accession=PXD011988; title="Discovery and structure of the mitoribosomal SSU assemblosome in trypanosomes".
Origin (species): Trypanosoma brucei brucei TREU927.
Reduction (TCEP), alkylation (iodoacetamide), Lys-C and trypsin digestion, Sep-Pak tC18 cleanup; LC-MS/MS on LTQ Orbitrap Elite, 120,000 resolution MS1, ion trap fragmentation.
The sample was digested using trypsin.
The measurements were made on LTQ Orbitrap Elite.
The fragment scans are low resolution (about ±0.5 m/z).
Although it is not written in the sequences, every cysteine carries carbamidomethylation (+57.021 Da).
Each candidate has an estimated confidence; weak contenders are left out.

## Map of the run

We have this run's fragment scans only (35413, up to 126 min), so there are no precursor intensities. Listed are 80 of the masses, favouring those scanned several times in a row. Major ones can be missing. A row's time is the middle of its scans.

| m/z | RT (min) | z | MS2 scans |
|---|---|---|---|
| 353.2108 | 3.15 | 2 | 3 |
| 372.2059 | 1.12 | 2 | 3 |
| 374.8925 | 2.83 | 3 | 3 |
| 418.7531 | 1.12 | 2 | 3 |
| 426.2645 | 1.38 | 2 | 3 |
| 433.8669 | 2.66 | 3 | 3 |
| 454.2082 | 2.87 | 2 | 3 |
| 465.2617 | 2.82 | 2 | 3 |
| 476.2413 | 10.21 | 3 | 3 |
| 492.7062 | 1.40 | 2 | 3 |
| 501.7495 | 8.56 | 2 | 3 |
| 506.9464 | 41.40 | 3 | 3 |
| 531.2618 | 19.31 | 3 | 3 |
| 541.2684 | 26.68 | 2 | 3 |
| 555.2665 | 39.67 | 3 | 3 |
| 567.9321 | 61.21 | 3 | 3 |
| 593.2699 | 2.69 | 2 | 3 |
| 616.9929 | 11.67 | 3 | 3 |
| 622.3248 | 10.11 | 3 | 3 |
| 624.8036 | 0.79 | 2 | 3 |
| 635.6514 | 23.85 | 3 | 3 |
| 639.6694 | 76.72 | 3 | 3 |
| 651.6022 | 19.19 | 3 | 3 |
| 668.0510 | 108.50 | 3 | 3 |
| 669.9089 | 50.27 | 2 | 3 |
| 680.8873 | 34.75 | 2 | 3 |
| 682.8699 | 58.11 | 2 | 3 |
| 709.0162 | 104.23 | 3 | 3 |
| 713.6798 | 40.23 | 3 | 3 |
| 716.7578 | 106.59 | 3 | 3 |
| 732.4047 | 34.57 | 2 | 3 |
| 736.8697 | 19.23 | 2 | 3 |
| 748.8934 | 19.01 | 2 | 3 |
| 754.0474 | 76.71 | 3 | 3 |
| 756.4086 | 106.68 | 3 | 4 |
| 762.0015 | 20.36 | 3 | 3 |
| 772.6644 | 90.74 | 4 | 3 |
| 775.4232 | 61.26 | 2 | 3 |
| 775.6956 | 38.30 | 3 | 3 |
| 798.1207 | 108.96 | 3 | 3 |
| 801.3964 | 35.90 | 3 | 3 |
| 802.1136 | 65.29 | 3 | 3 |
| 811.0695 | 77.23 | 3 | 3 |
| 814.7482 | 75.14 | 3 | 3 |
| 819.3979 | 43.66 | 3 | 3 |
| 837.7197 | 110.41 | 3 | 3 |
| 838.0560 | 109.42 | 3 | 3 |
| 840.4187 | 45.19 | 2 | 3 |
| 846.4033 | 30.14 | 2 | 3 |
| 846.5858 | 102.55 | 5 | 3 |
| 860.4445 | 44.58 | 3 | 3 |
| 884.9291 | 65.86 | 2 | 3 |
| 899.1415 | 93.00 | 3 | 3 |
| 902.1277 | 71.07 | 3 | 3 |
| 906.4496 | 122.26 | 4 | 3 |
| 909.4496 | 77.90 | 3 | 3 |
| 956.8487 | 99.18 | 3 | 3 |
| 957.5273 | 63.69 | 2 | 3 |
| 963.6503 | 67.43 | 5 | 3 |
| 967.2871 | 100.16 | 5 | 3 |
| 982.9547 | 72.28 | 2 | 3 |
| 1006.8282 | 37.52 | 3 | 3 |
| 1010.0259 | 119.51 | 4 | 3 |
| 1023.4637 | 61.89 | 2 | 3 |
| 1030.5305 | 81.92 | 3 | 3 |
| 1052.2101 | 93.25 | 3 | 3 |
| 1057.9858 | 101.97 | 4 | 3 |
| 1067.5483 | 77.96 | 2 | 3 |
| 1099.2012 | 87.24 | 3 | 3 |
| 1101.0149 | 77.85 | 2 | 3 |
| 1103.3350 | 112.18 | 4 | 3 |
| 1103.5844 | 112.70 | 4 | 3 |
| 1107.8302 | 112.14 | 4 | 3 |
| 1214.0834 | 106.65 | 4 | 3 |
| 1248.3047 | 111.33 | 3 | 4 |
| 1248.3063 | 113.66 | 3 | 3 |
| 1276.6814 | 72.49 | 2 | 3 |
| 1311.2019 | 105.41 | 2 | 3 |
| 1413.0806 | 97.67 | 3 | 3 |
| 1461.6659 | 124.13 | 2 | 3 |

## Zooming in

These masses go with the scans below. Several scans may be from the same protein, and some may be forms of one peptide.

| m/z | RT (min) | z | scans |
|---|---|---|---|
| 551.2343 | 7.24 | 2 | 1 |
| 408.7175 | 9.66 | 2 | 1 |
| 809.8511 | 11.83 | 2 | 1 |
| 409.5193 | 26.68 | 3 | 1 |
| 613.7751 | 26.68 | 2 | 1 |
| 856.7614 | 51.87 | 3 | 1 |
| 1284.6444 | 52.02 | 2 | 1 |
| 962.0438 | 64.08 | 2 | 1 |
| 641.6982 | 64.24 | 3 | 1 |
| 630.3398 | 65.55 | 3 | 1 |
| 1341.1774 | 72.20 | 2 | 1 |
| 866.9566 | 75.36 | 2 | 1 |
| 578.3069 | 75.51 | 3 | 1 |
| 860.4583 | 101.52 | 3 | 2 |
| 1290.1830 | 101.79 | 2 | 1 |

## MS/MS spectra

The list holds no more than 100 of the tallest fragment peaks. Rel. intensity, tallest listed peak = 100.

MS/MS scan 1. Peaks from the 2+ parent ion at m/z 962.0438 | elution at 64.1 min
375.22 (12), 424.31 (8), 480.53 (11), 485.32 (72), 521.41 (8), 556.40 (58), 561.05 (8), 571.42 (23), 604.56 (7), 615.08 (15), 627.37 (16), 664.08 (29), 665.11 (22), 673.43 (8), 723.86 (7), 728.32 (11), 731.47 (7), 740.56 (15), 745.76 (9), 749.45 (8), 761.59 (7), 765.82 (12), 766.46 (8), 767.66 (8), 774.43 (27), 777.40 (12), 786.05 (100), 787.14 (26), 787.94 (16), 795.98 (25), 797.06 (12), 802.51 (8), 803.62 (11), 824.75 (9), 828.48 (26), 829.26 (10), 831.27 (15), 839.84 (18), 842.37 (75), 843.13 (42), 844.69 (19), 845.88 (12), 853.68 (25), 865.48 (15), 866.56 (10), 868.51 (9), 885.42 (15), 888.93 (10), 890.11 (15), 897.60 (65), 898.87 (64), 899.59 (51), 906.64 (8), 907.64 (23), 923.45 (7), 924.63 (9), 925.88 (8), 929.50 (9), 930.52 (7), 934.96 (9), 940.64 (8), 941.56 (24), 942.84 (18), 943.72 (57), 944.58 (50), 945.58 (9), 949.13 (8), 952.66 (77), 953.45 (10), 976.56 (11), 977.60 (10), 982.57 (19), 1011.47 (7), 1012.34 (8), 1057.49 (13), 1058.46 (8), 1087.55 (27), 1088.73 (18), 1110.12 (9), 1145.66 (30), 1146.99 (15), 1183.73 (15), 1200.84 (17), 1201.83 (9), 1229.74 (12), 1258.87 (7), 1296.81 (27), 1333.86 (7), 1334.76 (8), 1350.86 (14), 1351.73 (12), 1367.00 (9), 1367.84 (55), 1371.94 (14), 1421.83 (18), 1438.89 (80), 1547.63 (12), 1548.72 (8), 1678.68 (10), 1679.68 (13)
Sequence: NAPVAVLLYNQLAAPNVR (99%)
Protein: Uncharacterized protein (25N14.160, Q586K1)
Peak identities: 485.32 y4, 556.40 y5, 627.37 y6, 740.56 y7, 868.51 y8, 982.57 y9, 1145.66 y10, 1258.87 y11, 1371.94 y12, 941.56 b9, 1183.73 b11, 1296.81 b12, 1367.84 b13, 1438.89 b14, 761.59 b8-NH3, 923.45 b9-H2O, 924.63 b9-NH3, 1350.86 b13-NH3, 1421.83 b14-NH3, 952.66 precursor-H2O++, 1351.73 b13-NH3 isotope

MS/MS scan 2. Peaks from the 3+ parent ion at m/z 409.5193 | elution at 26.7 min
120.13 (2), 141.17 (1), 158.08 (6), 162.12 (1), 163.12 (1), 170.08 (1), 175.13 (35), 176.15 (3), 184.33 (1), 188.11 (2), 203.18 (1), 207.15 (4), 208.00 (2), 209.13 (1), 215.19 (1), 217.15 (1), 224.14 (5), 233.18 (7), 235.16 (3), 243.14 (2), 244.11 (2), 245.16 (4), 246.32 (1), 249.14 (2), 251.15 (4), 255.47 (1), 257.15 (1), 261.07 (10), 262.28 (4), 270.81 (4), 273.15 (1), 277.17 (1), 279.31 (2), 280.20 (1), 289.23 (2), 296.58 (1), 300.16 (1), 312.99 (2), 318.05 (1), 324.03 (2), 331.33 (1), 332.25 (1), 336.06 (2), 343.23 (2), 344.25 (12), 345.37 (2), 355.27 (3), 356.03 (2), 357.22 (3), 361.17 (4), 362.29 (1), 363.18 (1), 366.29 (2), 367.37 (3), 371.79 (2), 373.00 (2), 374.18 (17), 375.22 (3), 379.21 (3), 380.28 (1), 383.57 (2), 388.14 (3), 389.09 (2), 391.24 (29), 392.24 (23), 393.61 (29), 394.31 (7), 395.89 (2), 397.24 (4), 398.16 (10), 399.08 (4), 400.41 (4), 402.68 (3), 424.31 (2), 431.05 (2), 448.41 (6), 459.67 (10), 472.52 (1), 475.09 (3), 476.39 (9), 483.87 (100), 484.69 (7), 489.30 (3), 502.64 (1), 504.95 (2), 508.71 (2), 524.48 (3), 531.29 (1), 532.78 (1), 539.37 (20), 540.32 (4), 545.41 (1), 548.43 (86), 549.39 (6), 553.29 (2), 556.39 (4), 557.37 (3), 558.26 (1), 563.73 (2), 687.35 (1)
Sequence: MEAAHMFFSR (99%)
Protein: Uncharacterized protein (25N14.160, Q586K1)
Peak identities: 175.13 y1, 556.39 y4, 344.25 y5++, 483.87 y8++, 548.43 y9++, 261.07 b2, 391.24 y3-H2O, 233.18 a2, 539.37 y4-NH3 or y9-H2O++

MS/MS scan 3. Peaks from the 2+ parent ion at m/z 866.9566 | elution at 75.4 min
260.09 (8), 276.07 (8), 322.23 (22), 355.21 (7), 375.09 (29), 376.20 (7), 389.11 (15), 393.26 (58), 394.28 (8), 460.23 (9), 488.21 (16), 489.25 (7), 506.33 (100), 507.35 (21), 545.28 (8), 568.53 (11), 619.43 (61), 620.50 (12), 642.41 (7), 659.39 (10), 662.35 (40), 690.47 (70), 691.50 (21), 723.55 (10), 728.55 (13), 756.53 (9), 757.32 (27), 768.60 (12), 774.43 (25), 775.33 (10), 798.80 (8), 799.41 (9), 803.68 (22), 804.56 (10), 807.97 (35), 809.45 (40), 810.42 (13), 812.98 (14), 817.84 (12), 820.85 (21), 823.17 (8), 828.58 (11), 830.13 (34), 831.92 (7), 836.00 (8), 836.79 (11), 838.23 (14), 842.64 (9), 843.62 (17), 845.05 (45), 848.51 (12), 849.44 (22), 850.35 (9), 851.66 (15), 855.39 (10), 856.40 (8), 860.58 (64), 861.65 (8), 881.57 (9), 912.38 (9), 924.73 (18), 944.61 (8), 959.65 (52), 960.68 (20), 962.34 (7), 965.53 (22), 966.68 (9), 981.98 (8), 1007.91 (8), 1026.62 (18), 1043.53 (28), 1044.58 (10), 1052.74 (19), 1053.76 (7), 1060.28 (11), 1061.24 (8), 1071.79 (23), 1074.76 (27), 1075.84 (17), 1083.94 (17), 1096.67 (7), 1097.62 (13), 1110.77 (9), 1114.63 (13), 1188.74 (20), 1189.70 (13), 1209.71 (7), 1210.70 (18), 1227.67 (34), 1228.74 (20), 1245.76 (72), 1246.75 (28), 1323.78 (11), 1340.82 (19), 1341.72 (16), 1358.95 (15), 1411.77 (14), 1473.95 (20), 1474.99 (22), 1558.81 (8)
Sequence: VCDLGNDVGLAILAFR (99%)
Protein: Uncharacterized protein (25N14.160, Q586K1)
Peak identities: 322.23 y2, 393.26 y3, 506.33 y4, 619.43 y5, 690.47 y6, 803.68 y7, 860.58 y8, 959.65 y9, 1074.76 y10, 1188.74 y11, 1245.76 y12, 1358.95 y13, 1473.95 y14, 260.09 b2, 375.09 b3, 488.21 b4, 545.28 b5, 659.39 b6, 774.43 b7, 1043.53 b10, 1114.63 b11, 1227.67 b12, 1411.77 b14, 1558.81 b15, 642.41 b6-NH3, 757.32 b7-NH3, 855.39 b8-H2O, 912.38 b9-H2O, 1096.67 b11-H2O, 1097.62 b11-NH3, 1209.71 b12-H2O, 1210.70 b12-NH3, 1323.78 b13-NH3, 460.23 a4, 1340.82 b13 or y13-H2O, 394.28 y3 isotope, 507.35 y4 isotope, 620.50 y5 isotope, 691.50 y6 isotope, 775.33 b7 isotope, 804.56 y7 isotope, 861.65 y8 isotope, 960.68 y9 isotope, 1044.58 b10 isotope, 1075.84 y10 isotope, 1189.70 y11 isotope, 1246.75 y12 isotope, 1474.99 y14 isotope

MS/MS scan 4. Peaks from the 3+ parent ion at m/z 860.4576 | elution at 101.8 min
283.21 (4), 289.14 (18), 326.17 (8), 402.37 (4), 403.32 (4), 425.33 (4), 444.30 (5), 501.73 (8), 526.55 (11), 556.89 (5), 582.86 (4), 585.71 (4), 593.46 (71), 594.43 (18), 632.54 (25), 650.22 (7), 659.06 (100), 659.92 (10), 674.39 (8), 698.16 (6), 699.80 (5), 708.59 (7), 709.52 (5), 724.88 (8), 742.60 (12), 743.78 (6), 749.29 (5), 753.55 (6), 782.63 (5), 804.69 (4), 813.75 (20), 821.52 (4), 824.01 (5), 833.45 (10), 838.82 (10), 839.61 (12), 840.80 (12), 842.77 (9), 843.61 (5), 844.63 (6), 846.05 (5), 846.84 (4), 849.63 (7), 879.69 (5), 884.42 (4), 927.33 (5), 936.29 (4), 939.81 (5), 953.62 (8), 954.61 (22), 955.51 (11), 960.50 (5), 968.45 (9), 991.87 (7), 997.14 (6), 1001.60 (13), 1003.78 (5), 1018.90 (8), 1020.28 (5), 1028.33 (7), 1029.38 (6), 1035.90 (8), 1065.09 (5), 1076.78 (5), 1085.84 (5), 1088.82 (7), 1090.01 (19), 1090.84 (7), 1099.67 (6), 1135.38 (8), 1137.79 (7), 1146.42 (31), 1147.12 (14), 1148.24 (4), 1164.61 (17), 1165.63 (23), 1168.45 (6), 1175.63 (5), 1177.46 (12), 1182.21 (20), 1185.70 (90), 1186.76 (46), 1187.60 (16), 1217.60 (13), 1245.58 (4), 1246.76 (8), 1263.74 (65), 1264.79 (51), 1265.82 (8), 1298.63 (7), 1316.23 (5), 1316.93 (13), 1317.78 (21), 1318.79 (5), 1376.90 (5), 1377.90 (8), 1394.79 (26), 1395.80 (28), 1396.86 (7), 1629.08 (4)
Sequence: YFSLSQLDPLVMPSCVVQLLAAK (99%)
Protein: Uncharacterized protein (25N14.160, Q586K1)
Peak identities: 289.14 y3, 402.37 y4, 742.60 y7, 1001.60 y9, 501.73 y9++, 1088.82 y10, 1185.70 y11, 593.46 y11++, 1316.93 y12, 659.06 y12++, 813.75 y15++, 991.87 y18++, 1135.38 y21++, 839.61 b7, 954.61 b8, 526.55 b9++, 1164.61 b10, 1263.74 b11, 632.54 b11++, 1394.79 b12, 1090.01 b19++, 1146.42 b20++, 1217.60 b22++, 821.52 b7-H2O, 283.21 a2, 743.78 y7 isotope, 955.51 b8 isotope, 1186.76 y11 isotope, 1264.79 b11 isotope, 1395.80 b12 isotope

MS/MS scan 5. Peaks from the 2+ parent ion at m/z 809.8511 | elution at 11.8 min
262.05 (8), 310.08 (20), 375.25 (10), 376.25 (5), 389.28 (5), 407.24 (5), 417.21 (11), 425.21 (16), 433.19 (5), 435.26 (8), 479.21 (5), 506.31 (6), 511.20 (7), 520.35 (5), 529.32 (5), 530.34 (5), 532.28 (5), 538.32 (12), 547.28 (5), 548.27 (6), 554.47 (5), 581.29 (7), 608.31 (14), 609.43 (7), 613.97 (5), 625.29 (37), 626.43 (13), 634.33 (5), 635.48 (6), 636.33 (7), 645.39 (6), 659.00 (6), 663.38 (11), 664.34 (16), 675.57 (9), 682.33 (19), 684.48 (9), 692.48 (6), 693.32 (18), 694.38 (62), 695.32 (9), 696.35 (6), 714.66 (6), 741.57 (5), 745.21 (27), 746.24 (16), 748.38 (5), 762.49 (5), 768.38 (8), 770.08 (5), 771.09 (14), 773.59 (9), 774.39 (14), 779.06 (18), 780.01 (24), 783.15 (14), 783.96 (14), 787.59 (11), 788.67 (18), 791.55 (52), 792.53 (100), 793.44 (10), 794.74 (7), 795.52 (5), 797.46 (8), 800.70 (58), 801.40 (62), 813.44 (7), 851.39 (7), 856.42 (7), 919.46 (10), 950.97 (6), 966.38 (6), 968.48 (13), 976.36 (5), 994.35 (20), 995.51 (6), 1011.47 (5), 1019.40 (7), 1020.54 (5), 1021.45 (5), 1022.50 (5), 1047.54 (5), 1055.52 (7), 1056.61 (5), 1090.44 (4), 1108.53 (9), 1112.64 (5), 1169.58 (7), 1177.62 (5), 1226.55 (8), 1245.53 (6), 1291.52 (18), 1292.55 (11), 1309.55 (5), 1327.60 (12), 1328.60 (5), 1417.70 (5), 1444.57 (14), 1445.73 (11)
Sequence: QYTGGGSGNDTGVDYK (99%)
Protein: Uncharacterized protein (25N14.160, Q586K1)
Peak identities: 310.08 y2, 425.21 y3, 581.29 y5, 682.33 y6, 797.46 y7, 968.48 y9, 1055.52 y10, 1169.58 y12, 1226.55 y13, 1327.60 y14, 407.24 y3-H2O, 506.31 y4-H2O, 375.25 b3-H2O, 433.19 b4-NH3, 547.28 b6-NH3, 634.33 b7-NH3, 919.46 b10-H2O, 1021.45 b11-NH3, 1177.62 b13-NH3, 1291.52 b14-H2O, 479.21 a5, 1444.57 a15, 664.34 y6-H2O or y14++, 800.70 precursor-H2O++, 1056.61 y10 isotope, 1328.60 y14 isotope

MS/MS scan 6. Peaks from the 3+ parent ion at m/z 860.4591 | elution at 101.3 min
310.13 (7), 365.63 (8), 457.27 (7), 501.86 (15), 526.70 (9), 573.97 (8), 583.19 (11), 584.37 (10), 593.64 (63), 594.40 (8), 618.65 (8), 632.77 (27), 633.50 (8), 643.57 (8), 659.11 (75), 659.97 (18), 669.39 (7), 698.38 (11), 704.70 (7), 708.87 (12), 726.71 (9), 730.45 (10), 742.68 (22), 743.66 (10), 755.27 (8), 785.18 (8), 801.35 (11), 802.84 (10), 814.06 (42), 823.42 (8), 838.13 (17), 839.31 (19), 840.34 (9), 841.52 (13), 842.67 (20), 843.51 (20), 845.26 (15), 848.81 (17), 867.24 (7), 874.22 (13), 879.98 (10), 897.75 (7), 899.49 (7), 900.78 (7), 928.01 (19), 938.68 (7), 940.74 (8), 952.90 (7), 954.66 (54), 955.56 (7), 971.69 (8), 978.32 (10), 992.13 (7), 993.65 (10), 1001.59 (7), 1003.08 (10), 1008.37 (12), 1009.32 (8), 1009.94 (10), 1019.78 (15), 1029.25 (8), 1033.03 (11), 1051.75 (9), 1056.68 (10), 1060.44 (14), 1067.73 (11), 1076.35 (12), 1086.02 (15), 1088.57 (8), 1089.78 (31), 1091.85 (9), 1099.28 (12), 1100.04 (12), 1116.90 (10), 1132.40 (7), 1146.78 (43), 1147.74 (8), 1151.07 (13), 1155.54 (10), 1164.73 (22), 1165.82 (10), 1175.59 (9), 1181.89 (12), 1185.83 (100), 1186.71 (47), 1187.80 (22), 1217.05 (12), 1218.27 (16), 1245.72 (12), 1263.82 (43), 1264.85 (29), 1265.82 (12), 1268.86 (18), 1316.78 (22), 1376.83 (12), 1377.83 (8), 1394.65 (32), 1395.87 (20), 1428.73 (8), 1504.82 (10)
Same precursor as scan 4. The peaks in common include scan 4's b19++, y7, y9, y10, y11, y11++, y12 and y12++.
Sequence: YFSLSQLDPLVMPSCVVQLLAAK (99%)
Protein: Uncharacterized protein (25N14.160, Q586K1)
Peak identities: 643.57 y6, 742.68 y7, 841.52 y8, 1001.59 y9, 1088.57 y10, 1185.83 y11, 593.64 y11++, 1316.78 y12, 659.11 y12++, 708.87 y13++, 928.01 y17++, 1091.85 y20++, 954.66 b8, 1051.75 b9, 1164.73 b10, 1263.82 b11, 632.77 b11++, 1394.65 b12, 1033.03 b18++, 1089.78 b19++, 1181.89 b21++, 1376.83 b12-H2O, 743.66 y7 isotope, 955.56 b8 isotope, 1165.82 b10 isotope, 1186.71 y11 isotope, 1264.85 b11 isotope, 1377.83 b12-H2O isotope

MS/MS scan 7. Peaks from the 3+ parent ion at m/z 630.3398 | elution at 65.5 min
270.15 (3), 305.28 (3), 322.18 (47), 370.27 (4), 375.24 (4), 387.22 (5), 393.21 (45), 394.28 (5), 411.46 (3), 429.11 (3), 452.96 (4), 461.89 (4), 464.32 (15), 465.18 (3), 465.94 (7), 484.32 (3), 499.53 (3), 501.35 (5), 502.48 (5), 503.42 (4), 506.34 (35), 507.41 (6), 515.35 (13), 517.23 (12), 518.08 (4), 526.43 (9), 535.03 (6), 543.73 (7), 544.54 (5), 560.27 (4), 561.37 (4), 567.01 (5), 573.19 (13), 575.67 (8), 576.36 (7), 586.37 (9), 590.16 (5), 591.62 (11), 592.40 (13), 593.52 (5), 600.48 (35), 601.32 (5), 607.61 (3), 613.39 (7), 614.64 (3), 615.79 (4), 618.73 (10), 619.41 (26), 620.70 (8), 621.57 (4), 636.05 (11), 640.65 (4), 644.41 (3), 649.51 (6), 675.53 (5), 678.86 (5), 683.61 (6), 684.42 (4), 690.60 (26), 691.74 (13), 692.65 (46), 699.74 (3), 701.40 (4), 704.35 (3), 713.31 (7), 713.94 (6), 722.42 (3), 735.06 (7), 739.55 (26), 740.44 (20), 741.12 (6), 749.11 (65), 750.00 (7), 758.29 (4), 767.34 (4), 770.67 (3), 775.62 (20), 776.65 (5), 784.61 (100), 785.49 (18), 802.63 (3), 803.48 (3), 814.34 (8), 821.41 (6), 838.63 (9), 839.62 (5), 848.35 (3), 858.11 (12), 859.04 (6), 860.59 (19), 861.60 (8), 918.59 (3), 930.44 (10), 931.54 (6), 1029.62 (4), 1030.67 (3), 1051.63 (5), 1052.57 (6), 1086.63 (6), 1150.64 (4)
Relative to scan 3, the neutral mass is about 156.10 Da heavier. Shared peaks include that scan's y2, y3, y4, y5, y6, y7 and y8. Shifted by that mass: that scan's b4 to 644.41 (b5 here), b5 to 701.40 (b6 here), b7 to 930.44 (b8 here).
Sequence: RVCDLGNDVGLAILAFR (99%)
Protein: Uncharacterized protein (25N14.160, Q586K1)
Peak identities: 322.18 y2, 393.21 y3, 506.34 y4, 619.41 y5, 690.60 y6, 803.48 y7, 860.59 y8, 644.41 b5, 701.40 b6, 930.44 b8, 515.35 b9++, 543.73 b10++, 600.48 b11++, 636.05 b12++, 692.65 b13++, 749.11 b14++, 784.61 b15++, 375.24 y3-H2O, 775.62 b15-H2O++, 858.11 b16++ or y16-H2O++, 394.28 y3 isotope, 507.41 y4 isotope, 691.74 y6 isotope, 861.60 y8 isotope, 931.54 b8 isotope

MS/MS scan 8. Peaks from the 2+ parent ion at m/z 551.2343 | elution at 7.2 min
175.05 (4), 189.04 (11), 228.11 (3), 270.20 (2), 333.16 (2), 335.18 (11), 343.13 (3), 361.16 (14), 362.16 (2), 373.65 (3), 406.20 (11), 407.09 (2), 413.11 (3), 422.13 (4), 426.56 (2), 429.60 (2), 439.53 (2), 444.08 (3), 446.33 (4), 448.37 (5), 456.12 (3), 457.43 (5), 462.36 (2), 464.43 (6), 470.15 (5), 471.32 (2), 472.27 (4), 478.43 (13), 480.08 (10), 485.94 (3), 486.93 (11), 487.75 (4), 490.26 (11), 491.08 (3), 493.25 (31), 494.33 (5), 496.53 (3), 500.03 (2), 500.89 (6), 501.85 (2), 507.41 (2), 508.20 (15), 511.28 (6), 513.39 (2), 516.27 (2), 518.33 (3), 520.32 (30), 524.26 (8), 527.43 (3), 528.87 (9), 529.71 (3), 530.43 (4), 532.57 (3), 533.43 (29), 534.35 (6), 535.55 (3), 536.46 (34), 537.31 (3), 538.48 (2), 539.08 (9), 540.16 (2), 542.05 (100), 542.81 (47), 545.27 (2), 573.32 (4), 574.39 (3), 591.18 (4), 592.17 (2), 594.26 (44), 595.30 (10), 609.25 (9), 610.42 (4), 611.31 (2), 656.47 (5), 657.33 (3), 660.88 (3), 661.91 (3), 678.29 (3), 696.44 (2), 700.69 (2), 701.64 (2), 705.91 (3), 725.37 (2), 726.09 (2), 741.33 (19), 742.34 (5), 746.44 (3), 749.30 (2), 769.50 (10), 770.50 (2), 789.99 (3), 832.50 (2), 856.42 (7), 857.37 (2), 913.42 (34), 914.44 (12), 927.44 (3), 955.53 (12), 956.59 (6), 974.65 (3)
Sequence: TSGDFTSACR (99%)
Protein: Uncharacterized protein (25N14.160, Q586K1)
Peak identities: 175.05 y1, 335.18 y2, 406.20 y3, 493.25 y4, 594.26 y5, 741.33 y6, 856.42 y7, 913.42 y8, 189.04 b2, 361.16 b4, 508.20 b5, 609.25 b6, 696.44 b7, 927.44 b9, 228.11 b3-H2O, 343.13 b4-H2O, 490.26 b5-H2O, 678.29 b7-H2O, 749.30 b8-H2O, 333.16 a4, 542.05 precursor-H2O++, 362.16 b4 isotope, 407.09 y3 isotope, 491.08 b5-H2O isotope, 494.33 y4 isotope, 595.30 y5 isotope, 610.42 b6 isotope, 742.34 y6 isotope, 857.37 y7 isotope, 914.44 y8 isotope

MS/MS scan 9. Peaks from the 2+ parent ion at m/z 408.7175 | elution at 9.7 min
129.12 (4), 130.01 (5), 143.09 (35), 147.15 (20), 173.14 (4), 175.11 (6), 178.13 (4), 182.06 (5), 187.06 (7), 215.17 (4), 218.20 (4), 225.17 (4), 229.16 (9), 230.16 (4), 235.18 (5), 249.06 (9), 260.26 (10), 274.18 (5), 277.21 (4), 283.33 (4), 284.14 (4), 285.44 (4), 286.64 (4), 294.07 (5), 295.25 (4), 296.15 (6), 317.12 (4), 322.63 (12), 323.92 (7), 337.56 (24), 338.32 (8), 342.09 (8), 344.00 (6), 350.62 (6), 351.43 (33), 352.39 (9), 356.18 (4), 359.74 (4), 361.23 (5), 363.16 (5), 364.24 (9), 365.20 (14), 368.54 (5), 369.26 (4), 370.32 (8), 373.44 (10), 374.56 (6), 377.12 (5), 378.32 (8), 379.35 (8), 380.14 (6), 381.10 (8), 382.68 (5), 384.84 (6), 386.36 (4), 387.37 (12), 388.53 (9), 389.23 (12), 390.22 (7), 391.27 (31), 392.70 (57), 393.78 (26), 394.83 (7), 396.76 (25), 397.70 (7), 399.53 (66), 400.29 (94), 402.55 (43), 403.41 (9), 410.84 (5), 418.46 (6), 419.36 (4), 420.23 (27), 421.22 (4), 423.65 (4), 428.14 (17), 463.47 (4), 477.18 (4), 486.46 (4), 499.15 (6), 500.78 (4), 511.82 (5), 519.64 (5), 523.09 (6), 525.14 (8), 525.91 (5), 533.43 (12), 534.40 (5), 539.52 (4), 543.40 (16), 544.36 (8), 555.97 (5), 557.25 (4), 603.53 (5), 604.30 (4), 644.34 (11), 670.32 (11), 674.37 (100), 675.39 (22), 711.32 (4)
Sequence: AAMDPIAK (99%)
Protein: Uncharacterized protein (25N14.160, Q586K1)
Peak identities: 147.15 y1, 218.20 y2, 543.40 y5, 674.37 y6, 373.44 y7++, 143.09 b2, 274.18 b3, 389.23 b4, 670.32 b7, 129.12 y1-H2O, 399.53 precursor-H2O++, 544.36 y5 isotope, 675.39 y6 isotope

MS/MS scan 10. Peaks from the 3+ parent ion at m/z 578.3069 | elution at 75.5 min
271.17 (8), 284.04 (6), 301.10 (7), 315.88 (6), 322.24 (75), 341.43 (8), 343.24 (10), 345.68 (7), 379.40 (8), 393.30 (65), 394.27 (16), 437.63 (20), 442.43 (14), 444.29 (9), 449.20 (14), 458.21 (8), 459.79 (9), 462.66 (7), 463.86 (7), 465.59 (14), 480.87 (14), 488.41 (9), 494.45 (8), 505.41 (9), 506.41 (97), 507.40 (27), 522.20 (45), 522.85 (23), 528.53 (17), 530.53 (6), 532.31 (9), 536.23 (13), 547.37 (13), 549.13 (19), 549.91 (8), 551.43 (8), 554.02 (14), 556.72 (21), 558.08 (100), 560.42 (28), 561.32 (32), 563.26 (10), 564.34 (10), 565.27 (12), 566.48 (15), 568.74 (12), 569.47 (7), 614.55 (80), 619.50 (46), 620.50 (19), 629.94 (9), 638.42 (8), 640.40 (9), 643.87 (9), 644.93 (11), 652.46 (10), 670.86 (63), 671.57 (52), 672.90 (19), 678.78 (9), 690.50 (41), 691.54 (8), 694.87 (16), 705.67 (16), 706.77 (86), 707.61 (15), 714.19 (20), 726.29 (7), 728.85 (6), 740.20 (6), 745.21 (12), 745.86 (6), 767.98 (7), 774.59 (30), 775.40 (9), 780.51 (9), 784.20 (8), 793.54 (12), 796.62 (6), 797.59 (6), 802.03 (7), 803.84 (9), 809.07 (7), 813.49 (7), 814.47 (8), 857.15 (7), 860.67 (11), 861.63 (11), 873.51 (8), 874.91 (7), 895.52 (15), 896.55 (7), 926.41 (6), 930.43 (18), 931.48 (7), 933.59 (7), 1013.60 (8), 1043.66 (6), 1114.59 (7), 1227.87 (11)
Same neutral mass as scan 3, in a different charge state and at about the same time. The peaks in common include scan 3's b10, b11, y2, y3, y4, y5, y6 and y8.
Sequence: VCDLGNDVGLAILAFR (99%)
Protein: Uncharacterized protein (25N14.160, Q586K1)
Peak identities: 322.24 y2, 393.30 y3, 506.41 y4, 619.50 y5, 690.50 y6, 860.67 y8, 873.51 b8, 930.43 b9, 1043.66 b10, 522.20 b10++, 1114.59 b11, 558.08 b11++, 614.55 b12++, 670.86 b13++, 706.77 b14++, 488.41 y4-H2O or b4, 394.27 y3 isotope, 507.40 y4 isotope, 620.50 y5 isotope, 691.54 y6 isotope, 931.48 b9 isotope

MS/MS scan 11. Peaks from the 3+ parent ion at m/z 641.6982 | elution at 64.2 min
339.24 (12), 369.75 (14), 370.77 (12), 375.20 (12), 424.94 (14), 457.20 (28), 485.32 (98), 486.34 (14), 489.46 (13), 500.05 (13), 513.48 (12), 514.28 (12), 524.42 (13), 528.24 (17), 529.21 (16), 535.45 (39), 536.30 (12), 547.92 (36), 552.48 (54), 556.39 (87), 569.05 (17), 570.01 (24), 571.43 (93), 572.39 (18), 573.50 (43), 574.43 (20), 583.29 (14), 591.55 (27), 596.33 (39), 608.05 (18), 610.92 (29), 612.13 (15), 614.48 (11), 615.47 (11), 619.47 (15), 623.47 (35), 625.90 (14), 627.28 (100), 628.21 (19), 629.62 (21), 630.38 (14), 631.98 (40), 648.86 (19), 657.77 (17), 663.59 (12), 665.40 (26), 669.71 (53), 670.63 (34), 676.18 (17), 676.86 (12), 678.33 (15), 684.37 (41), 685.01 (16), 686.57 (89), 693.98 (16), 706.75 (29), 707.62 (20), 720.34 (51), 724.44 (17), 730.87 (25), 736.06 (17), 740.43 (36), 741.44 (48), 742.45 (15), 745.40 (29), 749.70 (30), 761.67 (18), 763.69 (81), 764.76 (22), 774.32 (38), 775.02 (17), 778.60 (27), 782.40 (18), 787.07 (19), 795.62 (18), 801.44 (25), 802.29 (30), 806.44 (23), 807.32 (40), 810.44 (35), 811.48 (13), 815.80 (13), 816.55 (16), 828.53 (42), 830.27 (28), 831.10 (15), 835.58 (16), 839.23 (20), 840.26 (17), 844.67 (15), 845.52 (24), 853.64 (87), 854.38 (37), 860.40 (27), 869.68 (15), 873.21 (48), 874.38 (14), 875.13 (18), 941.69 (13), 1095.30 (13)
The same neutral mass as scan 1, in a different charge state and at about the same time. The peaks in common include scan 1's y4, y5, y6 and y7.
Sequence: NAPVAVLLYNQLAAPNVR (99%)
Protein: Uncharacterized protein (25N14.160, Q586K1)
Peak identities: 485.32 y4, 556.39 y5, 627.28 y6, 740.43 y7, 573.50 y10++, 686.57 y12++, 736.06 y13++, 869.68 y16++, 552.48 b6, 665.40 b7, 778.60 b8, 648.86 b12++, 684.37 b13++, 720.34 b14++, 875.13 b17++, 486.34 y4 isotope, 628.21 y6 isotope

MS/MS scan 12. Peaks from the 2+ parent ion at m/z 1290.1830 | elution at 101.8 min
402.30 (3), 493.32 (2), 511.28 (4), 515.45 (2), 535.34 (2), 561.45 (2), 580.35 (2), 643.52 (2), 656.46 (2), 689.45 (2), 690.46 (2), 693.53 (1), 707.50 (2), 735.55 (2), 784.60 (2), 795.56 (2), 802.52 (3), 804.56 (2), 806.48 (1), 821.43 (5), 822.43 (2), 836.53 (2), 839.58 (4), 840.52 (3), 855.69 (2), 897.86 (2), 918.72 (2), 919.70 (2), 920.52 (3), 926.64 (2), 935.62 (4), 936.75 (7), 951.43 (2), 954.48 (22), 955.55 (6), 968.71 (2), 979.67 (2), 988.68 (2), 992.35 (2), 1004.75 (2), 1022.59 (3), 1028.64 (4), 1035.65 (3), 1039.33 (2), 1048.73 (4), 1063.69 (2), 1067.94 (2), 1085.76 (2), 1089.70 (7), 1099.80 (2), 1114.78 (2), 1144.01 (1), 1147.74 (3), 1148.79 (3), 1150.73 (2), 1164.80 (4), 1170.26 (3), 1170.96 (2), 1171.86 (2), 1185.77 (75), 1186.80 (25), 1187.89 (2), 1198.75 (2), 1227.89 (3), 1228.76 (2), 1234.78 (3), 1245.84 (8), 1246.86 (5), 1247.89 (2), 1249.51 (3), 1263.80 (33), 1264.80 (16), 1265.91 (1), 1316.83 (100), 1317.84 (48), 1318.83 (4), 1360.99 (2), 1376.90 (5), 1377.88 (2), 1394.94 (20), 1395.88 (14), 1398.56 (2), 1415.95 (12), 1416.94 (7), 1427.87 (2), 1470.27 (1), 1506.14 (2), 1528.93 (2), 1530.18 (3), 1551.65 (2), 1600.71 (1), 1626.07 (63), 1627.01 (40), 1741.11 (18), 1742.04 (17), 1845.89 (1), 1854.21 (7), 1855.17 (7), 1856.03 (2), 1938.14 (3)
Same neutral mass as scan 4, at another charge and at about the same time. The peaks in common include scan 4's b7, b8, b10, b11, b12, y4, y11 and y12.
Sequence: YFSLSQLDPLVMPSCVVQLLAAK (99%)
Protein: Uncharacterized protein (25N14.160, Q586K1)
Peak identities: 402.30 y4, 515.45 y5, 643.52 y6, 1185.77 y11, 1316.83 y12, 1415.95 y13, 1626.07 y15, 1741.11 y16, 1854.21 y17, 511.28 b4, 839.58 b7, 954.48 b8, 1164.80 b10, 1263.80 b11, 1394.94 b12, 580.35 b5-H2O, 821.43 b7-H2O, 1147.74 b10-NH3, 1245.84 b11-H2O, 1376.90 b12-H2O, 822.43 b7-H2O isotope, 840.52 b7 isotope, 955.55 b8 isotope, 1186.80 y11 isotope, 1264.80 b11 isotope, 1317.84 y12 isotope, 1395.88 b12 isotope, 1416.94 y13 isotope, 1627.01 y15 isotope, 1742.04 y16 isotope, 1855.17 y17 isotope

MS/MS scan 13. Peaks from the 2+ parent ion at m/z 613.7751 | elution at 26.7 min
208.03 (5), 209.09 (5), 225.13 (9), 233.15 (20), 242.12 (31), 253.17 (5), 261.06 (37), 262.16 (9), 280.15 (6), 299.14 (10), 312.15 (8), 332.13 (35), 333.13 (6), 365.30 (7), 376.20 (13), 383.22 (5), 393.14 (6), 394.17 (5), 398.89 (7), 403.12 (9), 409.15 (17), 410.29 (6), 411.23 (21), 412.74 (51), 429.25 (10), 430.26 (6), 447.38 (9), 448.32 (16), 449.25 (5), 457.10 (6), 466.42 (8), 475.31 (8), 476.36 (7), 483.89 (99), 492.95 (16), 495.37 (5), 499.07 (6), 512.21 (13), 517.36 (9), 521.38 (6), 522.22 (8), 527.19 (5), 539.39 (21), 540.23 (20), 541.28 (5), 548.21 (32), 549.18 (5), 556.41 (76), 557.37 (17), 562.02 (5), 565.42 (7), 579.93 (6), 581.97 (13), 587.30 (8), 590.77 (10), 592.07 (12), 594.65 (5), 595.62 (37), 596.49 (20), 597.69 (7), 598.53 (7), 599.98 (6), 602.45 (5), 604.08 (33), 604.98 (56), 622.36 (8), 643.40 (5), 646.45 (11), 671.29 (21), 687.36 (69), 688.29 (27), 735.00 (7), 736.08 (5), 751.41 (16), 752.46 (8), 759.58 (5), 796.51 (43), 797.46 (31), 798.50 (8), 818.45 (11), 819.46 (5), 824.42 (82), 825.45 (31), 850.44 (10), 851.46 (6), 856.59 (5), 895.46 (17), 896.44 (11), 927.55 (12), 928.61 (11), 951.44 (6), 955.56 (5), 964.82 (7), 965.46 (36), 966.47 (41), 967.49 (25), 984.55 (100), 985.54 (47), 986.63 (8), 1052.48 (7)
Same neutral mass as scan 2, in a different charge state and at about the same time. The peaks in common include scan 2's b2, y4, y8++ and y9++.
Sequence: MEAAHMFFSR (99%)
Protein: Uncharacterized protein (25N14.160, Q586K1)
Peak identities: 262.16 y2, 409.15 y3, 556.41 y4, 687.36 y5, 824.42 y6, 412.74 y6++, 895.46 y7, 448.32 y7++, 966.47 y8, 483.89 y8++, 548.21 y9++, 261.06 b2, 332.13 b3, 403.12 b4, 671.29 b6, 818.45 b7, 965.46 b8, 1052.48 b9, 522.22 b5-H2O, 233.15 a2, 512.21 a5, 539.39 y4-NH3 or y9-H2O++, 604.98 precursor-H2O++, 410.29 y3 isotope, 557.37 y4 isotope, 688.29 y5 isotope, 819.46 b7 isotope, 825.45 y6 isotope, 896.44 y7 isotope, 967.49 y8 isotope

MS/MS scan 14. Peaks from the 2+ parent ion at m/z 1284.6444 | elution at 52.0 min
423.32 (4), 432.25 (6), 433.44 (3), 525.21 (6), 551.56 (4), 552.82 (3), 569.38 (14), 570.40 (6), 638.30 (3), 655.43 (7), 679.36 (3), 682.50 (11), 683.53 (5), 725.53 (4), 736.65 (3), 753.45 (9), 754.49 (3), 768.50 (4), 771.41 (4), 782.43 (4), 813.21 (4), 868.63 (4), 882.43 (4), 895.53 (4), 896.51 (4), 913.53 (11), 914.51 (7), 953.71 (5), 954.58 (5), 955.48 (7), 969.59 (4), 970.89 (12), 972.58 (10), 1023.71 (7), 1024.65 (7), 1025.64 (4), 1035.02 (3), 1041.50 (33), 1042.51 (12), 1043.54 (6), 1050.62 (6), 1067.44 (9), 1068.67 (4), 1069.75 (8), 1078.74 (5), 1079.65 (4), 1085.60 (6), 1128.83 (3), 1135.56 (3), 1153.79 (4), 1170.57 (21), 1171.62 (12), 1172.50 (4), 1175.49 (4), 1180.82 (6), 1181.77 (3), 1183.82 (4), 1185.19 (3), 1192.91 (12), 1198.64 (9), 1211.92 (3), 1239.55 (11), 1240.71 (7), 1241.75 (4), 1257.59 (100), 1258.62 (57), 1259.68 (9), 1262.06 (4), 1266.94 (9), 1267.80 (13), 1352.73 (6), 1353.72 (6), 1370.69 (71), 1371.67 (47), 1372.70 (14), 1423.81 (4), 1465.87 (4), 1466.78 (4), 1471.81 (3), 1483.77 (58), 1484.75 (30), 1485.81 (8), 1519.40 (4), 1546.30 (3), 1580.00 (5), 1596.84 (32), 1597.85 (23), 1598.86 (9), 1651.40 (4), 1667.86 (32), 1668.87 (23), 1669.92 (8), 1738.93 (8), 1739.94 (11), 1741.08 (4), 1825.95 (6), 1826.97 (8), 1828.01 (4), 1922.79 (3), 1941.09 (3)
Sequence: LAEVSENSAALLLSEQCALHDAAR (99%)
Protein: Uncharacterized protein (25N14.160, Q586K1)
Peak identities: 432.25 y4, 569.38 y5, 682.50 y6, 753.45 y7, 1041.50 y9, 1170.57 y10, 1257.59 y11, 1370.69 y12, 1483.77 y13, 1596.84 y14, 1667.86 y15, 1738.93 y16, 1825.95 y17, 970.89 y18++, 1035.02 y19++, 1078.74 y20++, 1192.91 y22++, 972.58 b10, 1085.60 b11, 1198.64 b12, 895.53 y8-H2O, 896.51 y8-NH3, 1239.55 y11-H2O, 1352.73 y12-H2O, 1353.72 y12-NH3, 725.53 b7-H2O, 954.58 b10-H2O, 955.48 b10-NH3, 1067.44 b11-H2O, 913.53 y8 or y17++, 570.40 y5 isotope, 683.53 y6 isotope, 754.49 y7 isotope, 1042.51 y9 isotope, 1171.62 y10 isotope, 1240.71 y11-H2O isotope, 1258.62 y11 isotope, 1371.67 y12 isotope, 1484.75 y13 isotope, 1597.85 y14 isotope, 1668.87 y15 isotope, 1739.94 y16 isotope, 1826.97 y17 isotope

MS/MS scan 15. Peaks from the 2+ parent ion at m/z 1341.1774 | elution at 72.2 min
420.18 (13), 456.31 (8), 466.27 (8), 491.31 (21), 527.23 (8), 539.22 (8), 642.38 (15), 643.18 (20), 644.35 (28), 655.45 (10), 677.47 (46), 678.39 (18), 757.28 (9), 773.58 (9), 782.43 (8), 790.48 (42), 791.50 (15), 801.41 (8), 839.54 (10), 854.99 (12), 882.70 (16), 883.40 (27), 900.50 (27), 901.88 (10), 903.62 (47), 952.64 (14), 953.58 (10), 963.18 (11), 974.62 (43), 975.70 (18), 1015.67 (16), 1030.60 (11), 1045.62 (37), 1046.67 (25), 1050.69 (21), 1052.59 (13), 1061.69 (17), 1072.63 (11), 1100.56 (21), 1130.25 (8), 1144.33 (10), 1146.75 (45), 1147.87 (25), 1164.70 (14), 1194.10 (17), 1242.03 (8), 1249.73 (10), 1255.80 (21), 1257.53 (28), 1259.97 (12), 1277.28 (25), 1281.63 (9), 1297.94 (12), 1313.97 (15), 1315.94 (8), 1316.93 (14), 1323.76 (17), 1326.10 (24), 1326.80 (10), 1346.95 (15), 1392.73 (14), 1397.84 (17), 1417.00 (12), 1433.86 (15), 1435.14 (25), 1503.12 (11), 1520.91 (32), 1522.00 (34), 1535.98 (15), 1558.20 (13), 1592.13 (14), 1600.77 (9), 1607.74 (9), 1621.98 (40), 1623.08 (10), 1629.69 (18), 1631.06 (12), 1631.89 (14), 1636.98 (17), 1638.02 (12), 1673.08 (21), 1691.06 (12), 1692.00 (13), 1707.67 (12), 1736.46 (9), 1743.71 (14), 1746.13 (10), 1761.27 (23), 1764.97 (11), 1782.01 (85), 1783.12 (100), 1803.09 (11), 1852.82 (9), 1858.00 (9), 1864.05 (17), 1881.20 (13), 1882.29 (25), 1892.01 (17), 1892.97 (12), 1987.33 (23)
Sequence: VQQSSAAEVCTSSSLTAALLSVASSAR (99%)
Protein: Uncharacterized protein (25N14.160, Q586K1)
Peak identities: 420.18 y4, 491.31 y5, 677.47 y7, 790.48 y8, 903.62 y9, 974.62 y10, 1045.62 y11, 1146.75 y12, 1346.95 y14, 1433.86 y15, 1520.91 y16, 1621.98 y17, 1782.01 y18, 801.41 b8, 900.50 b9, 1892.01 b19, 1764.97 y18-NH3, 655.45 b7-NH3, 883.40 b9-NH3, 644.35 a7, 678.39 y7 isotope, 791.50 y8 isotope, 975.70 y10 isotope, 1046.67 y11 isotope, 1147.87 y12 isotope, 1522.00 y16 isotope, 1623.08 y17 isotope, 1783.12 y18 isotope, 1892.97 b19 isotope

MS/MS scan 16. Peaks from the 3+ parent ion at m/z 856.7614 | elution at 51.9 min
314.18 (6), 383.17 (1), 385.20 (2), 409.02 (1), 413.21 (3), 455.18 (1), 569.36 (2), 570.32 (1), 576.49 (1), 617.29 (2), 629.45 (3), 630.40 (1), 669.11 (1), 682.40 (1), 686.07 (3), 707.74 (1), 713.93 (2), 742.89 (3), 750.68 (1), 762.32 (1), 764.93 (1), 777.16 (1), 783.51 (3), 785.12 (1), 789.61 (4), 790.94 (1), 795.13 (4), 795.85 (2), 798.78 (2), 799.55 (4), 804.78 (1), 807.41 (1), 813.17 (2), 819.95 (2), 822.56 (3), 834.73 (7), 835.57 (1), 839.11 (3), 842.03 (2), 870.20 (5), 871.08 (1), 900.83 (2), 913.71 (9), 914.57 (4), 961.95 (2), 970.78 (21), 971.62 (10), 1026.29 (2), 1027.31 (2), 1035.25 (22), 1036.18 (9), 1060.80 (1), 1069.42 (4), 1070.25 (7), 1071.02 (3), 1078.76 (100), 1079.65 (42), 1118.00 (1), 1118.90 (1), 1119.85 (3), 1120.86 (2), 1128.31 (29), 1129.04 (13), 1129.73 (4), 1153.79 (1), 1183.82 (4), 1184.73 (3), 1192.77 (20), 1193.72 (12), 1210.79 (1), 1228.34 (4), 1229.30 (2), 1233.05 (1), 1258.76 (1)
The same neutral mass as scan 14, at another charge and at about the same time. Shared peaks include scan 14's y18++, y19++, y20++ and y22++.
Sequence: LAEVSENSAALLLSEQCALHDAAR (99%)
Protein: Uncharacterized protein (25N14.160, Q586K1)
Peak identities: 686.07 y12++, 834.73 y15++, 870.20 y16++, 913.71 y17++, 970.78 y18++, 1035.25 y19++, 1078.76 y20++, 1128.31 y21++, 1192.77 y22++, 1228.34 y23++, 314.18 b3, 413.21 b4

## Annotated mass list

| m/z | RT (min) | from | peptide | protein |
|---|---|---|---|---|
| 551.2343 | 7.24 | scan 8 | TSGDFTSACR | 25N14.160 |
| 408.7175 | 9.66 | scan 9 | AAMDPIAK | 25N14.160 |
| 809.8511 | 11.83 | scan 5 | QYTGGGSGNDTGVDYK | 25N14.160 |
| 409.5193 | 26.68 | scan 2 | MEAAHMFFSR | 25N14.160 |
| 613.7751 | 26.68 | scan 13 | MEAAHMFFSR | 25N14.160 |
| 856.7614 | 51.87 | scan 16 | LAEVSENSAALLLSEQCALHDAAR | 25N14.160 |
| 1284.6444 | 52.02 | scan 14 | LAEVSENSAALLLSEQCALHDAAR | 25N14.160 |
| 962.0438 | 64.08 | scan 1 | NAPVAVLLYNQLAAPNVR | 25N14.160 |
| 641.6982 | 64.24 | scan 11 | NAPVAVLLYNQLAAPNVR | 25N14.160 |
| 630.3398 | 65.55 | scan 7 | RVCDLGNDVGLAILAFR | 25N14.160 |
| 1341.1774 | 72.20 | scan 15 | VQQSSAAEVCTSSSLTAALLSVASSAR | 25N14.160 |
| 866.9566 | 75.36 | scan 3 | VCDLGNDVGLAILAFR | 25N14.160 |
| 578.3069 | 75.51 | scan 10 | VCDLGNDVGLAILAFR | 25N14.160 |
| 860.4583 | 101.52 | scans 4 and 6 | YFSLSQLDPLVMPSCVVQLLAAK | 25N14.160 |
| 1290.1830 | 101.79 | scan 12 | YFSLSQLDPLVMPSCVVQLLAAK | 25N14.160 |

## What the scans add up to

- Scans 1, 2, 3, 4, 5, 6, 7, 8, 9, 10, 11, 12, 13, 14, 15 and 16: 10 peptides of Uncharacterized protein (25N14.160, Q586K1). These scans cover residues 345-360, 362-388 and 515-624 of its 1039 residues.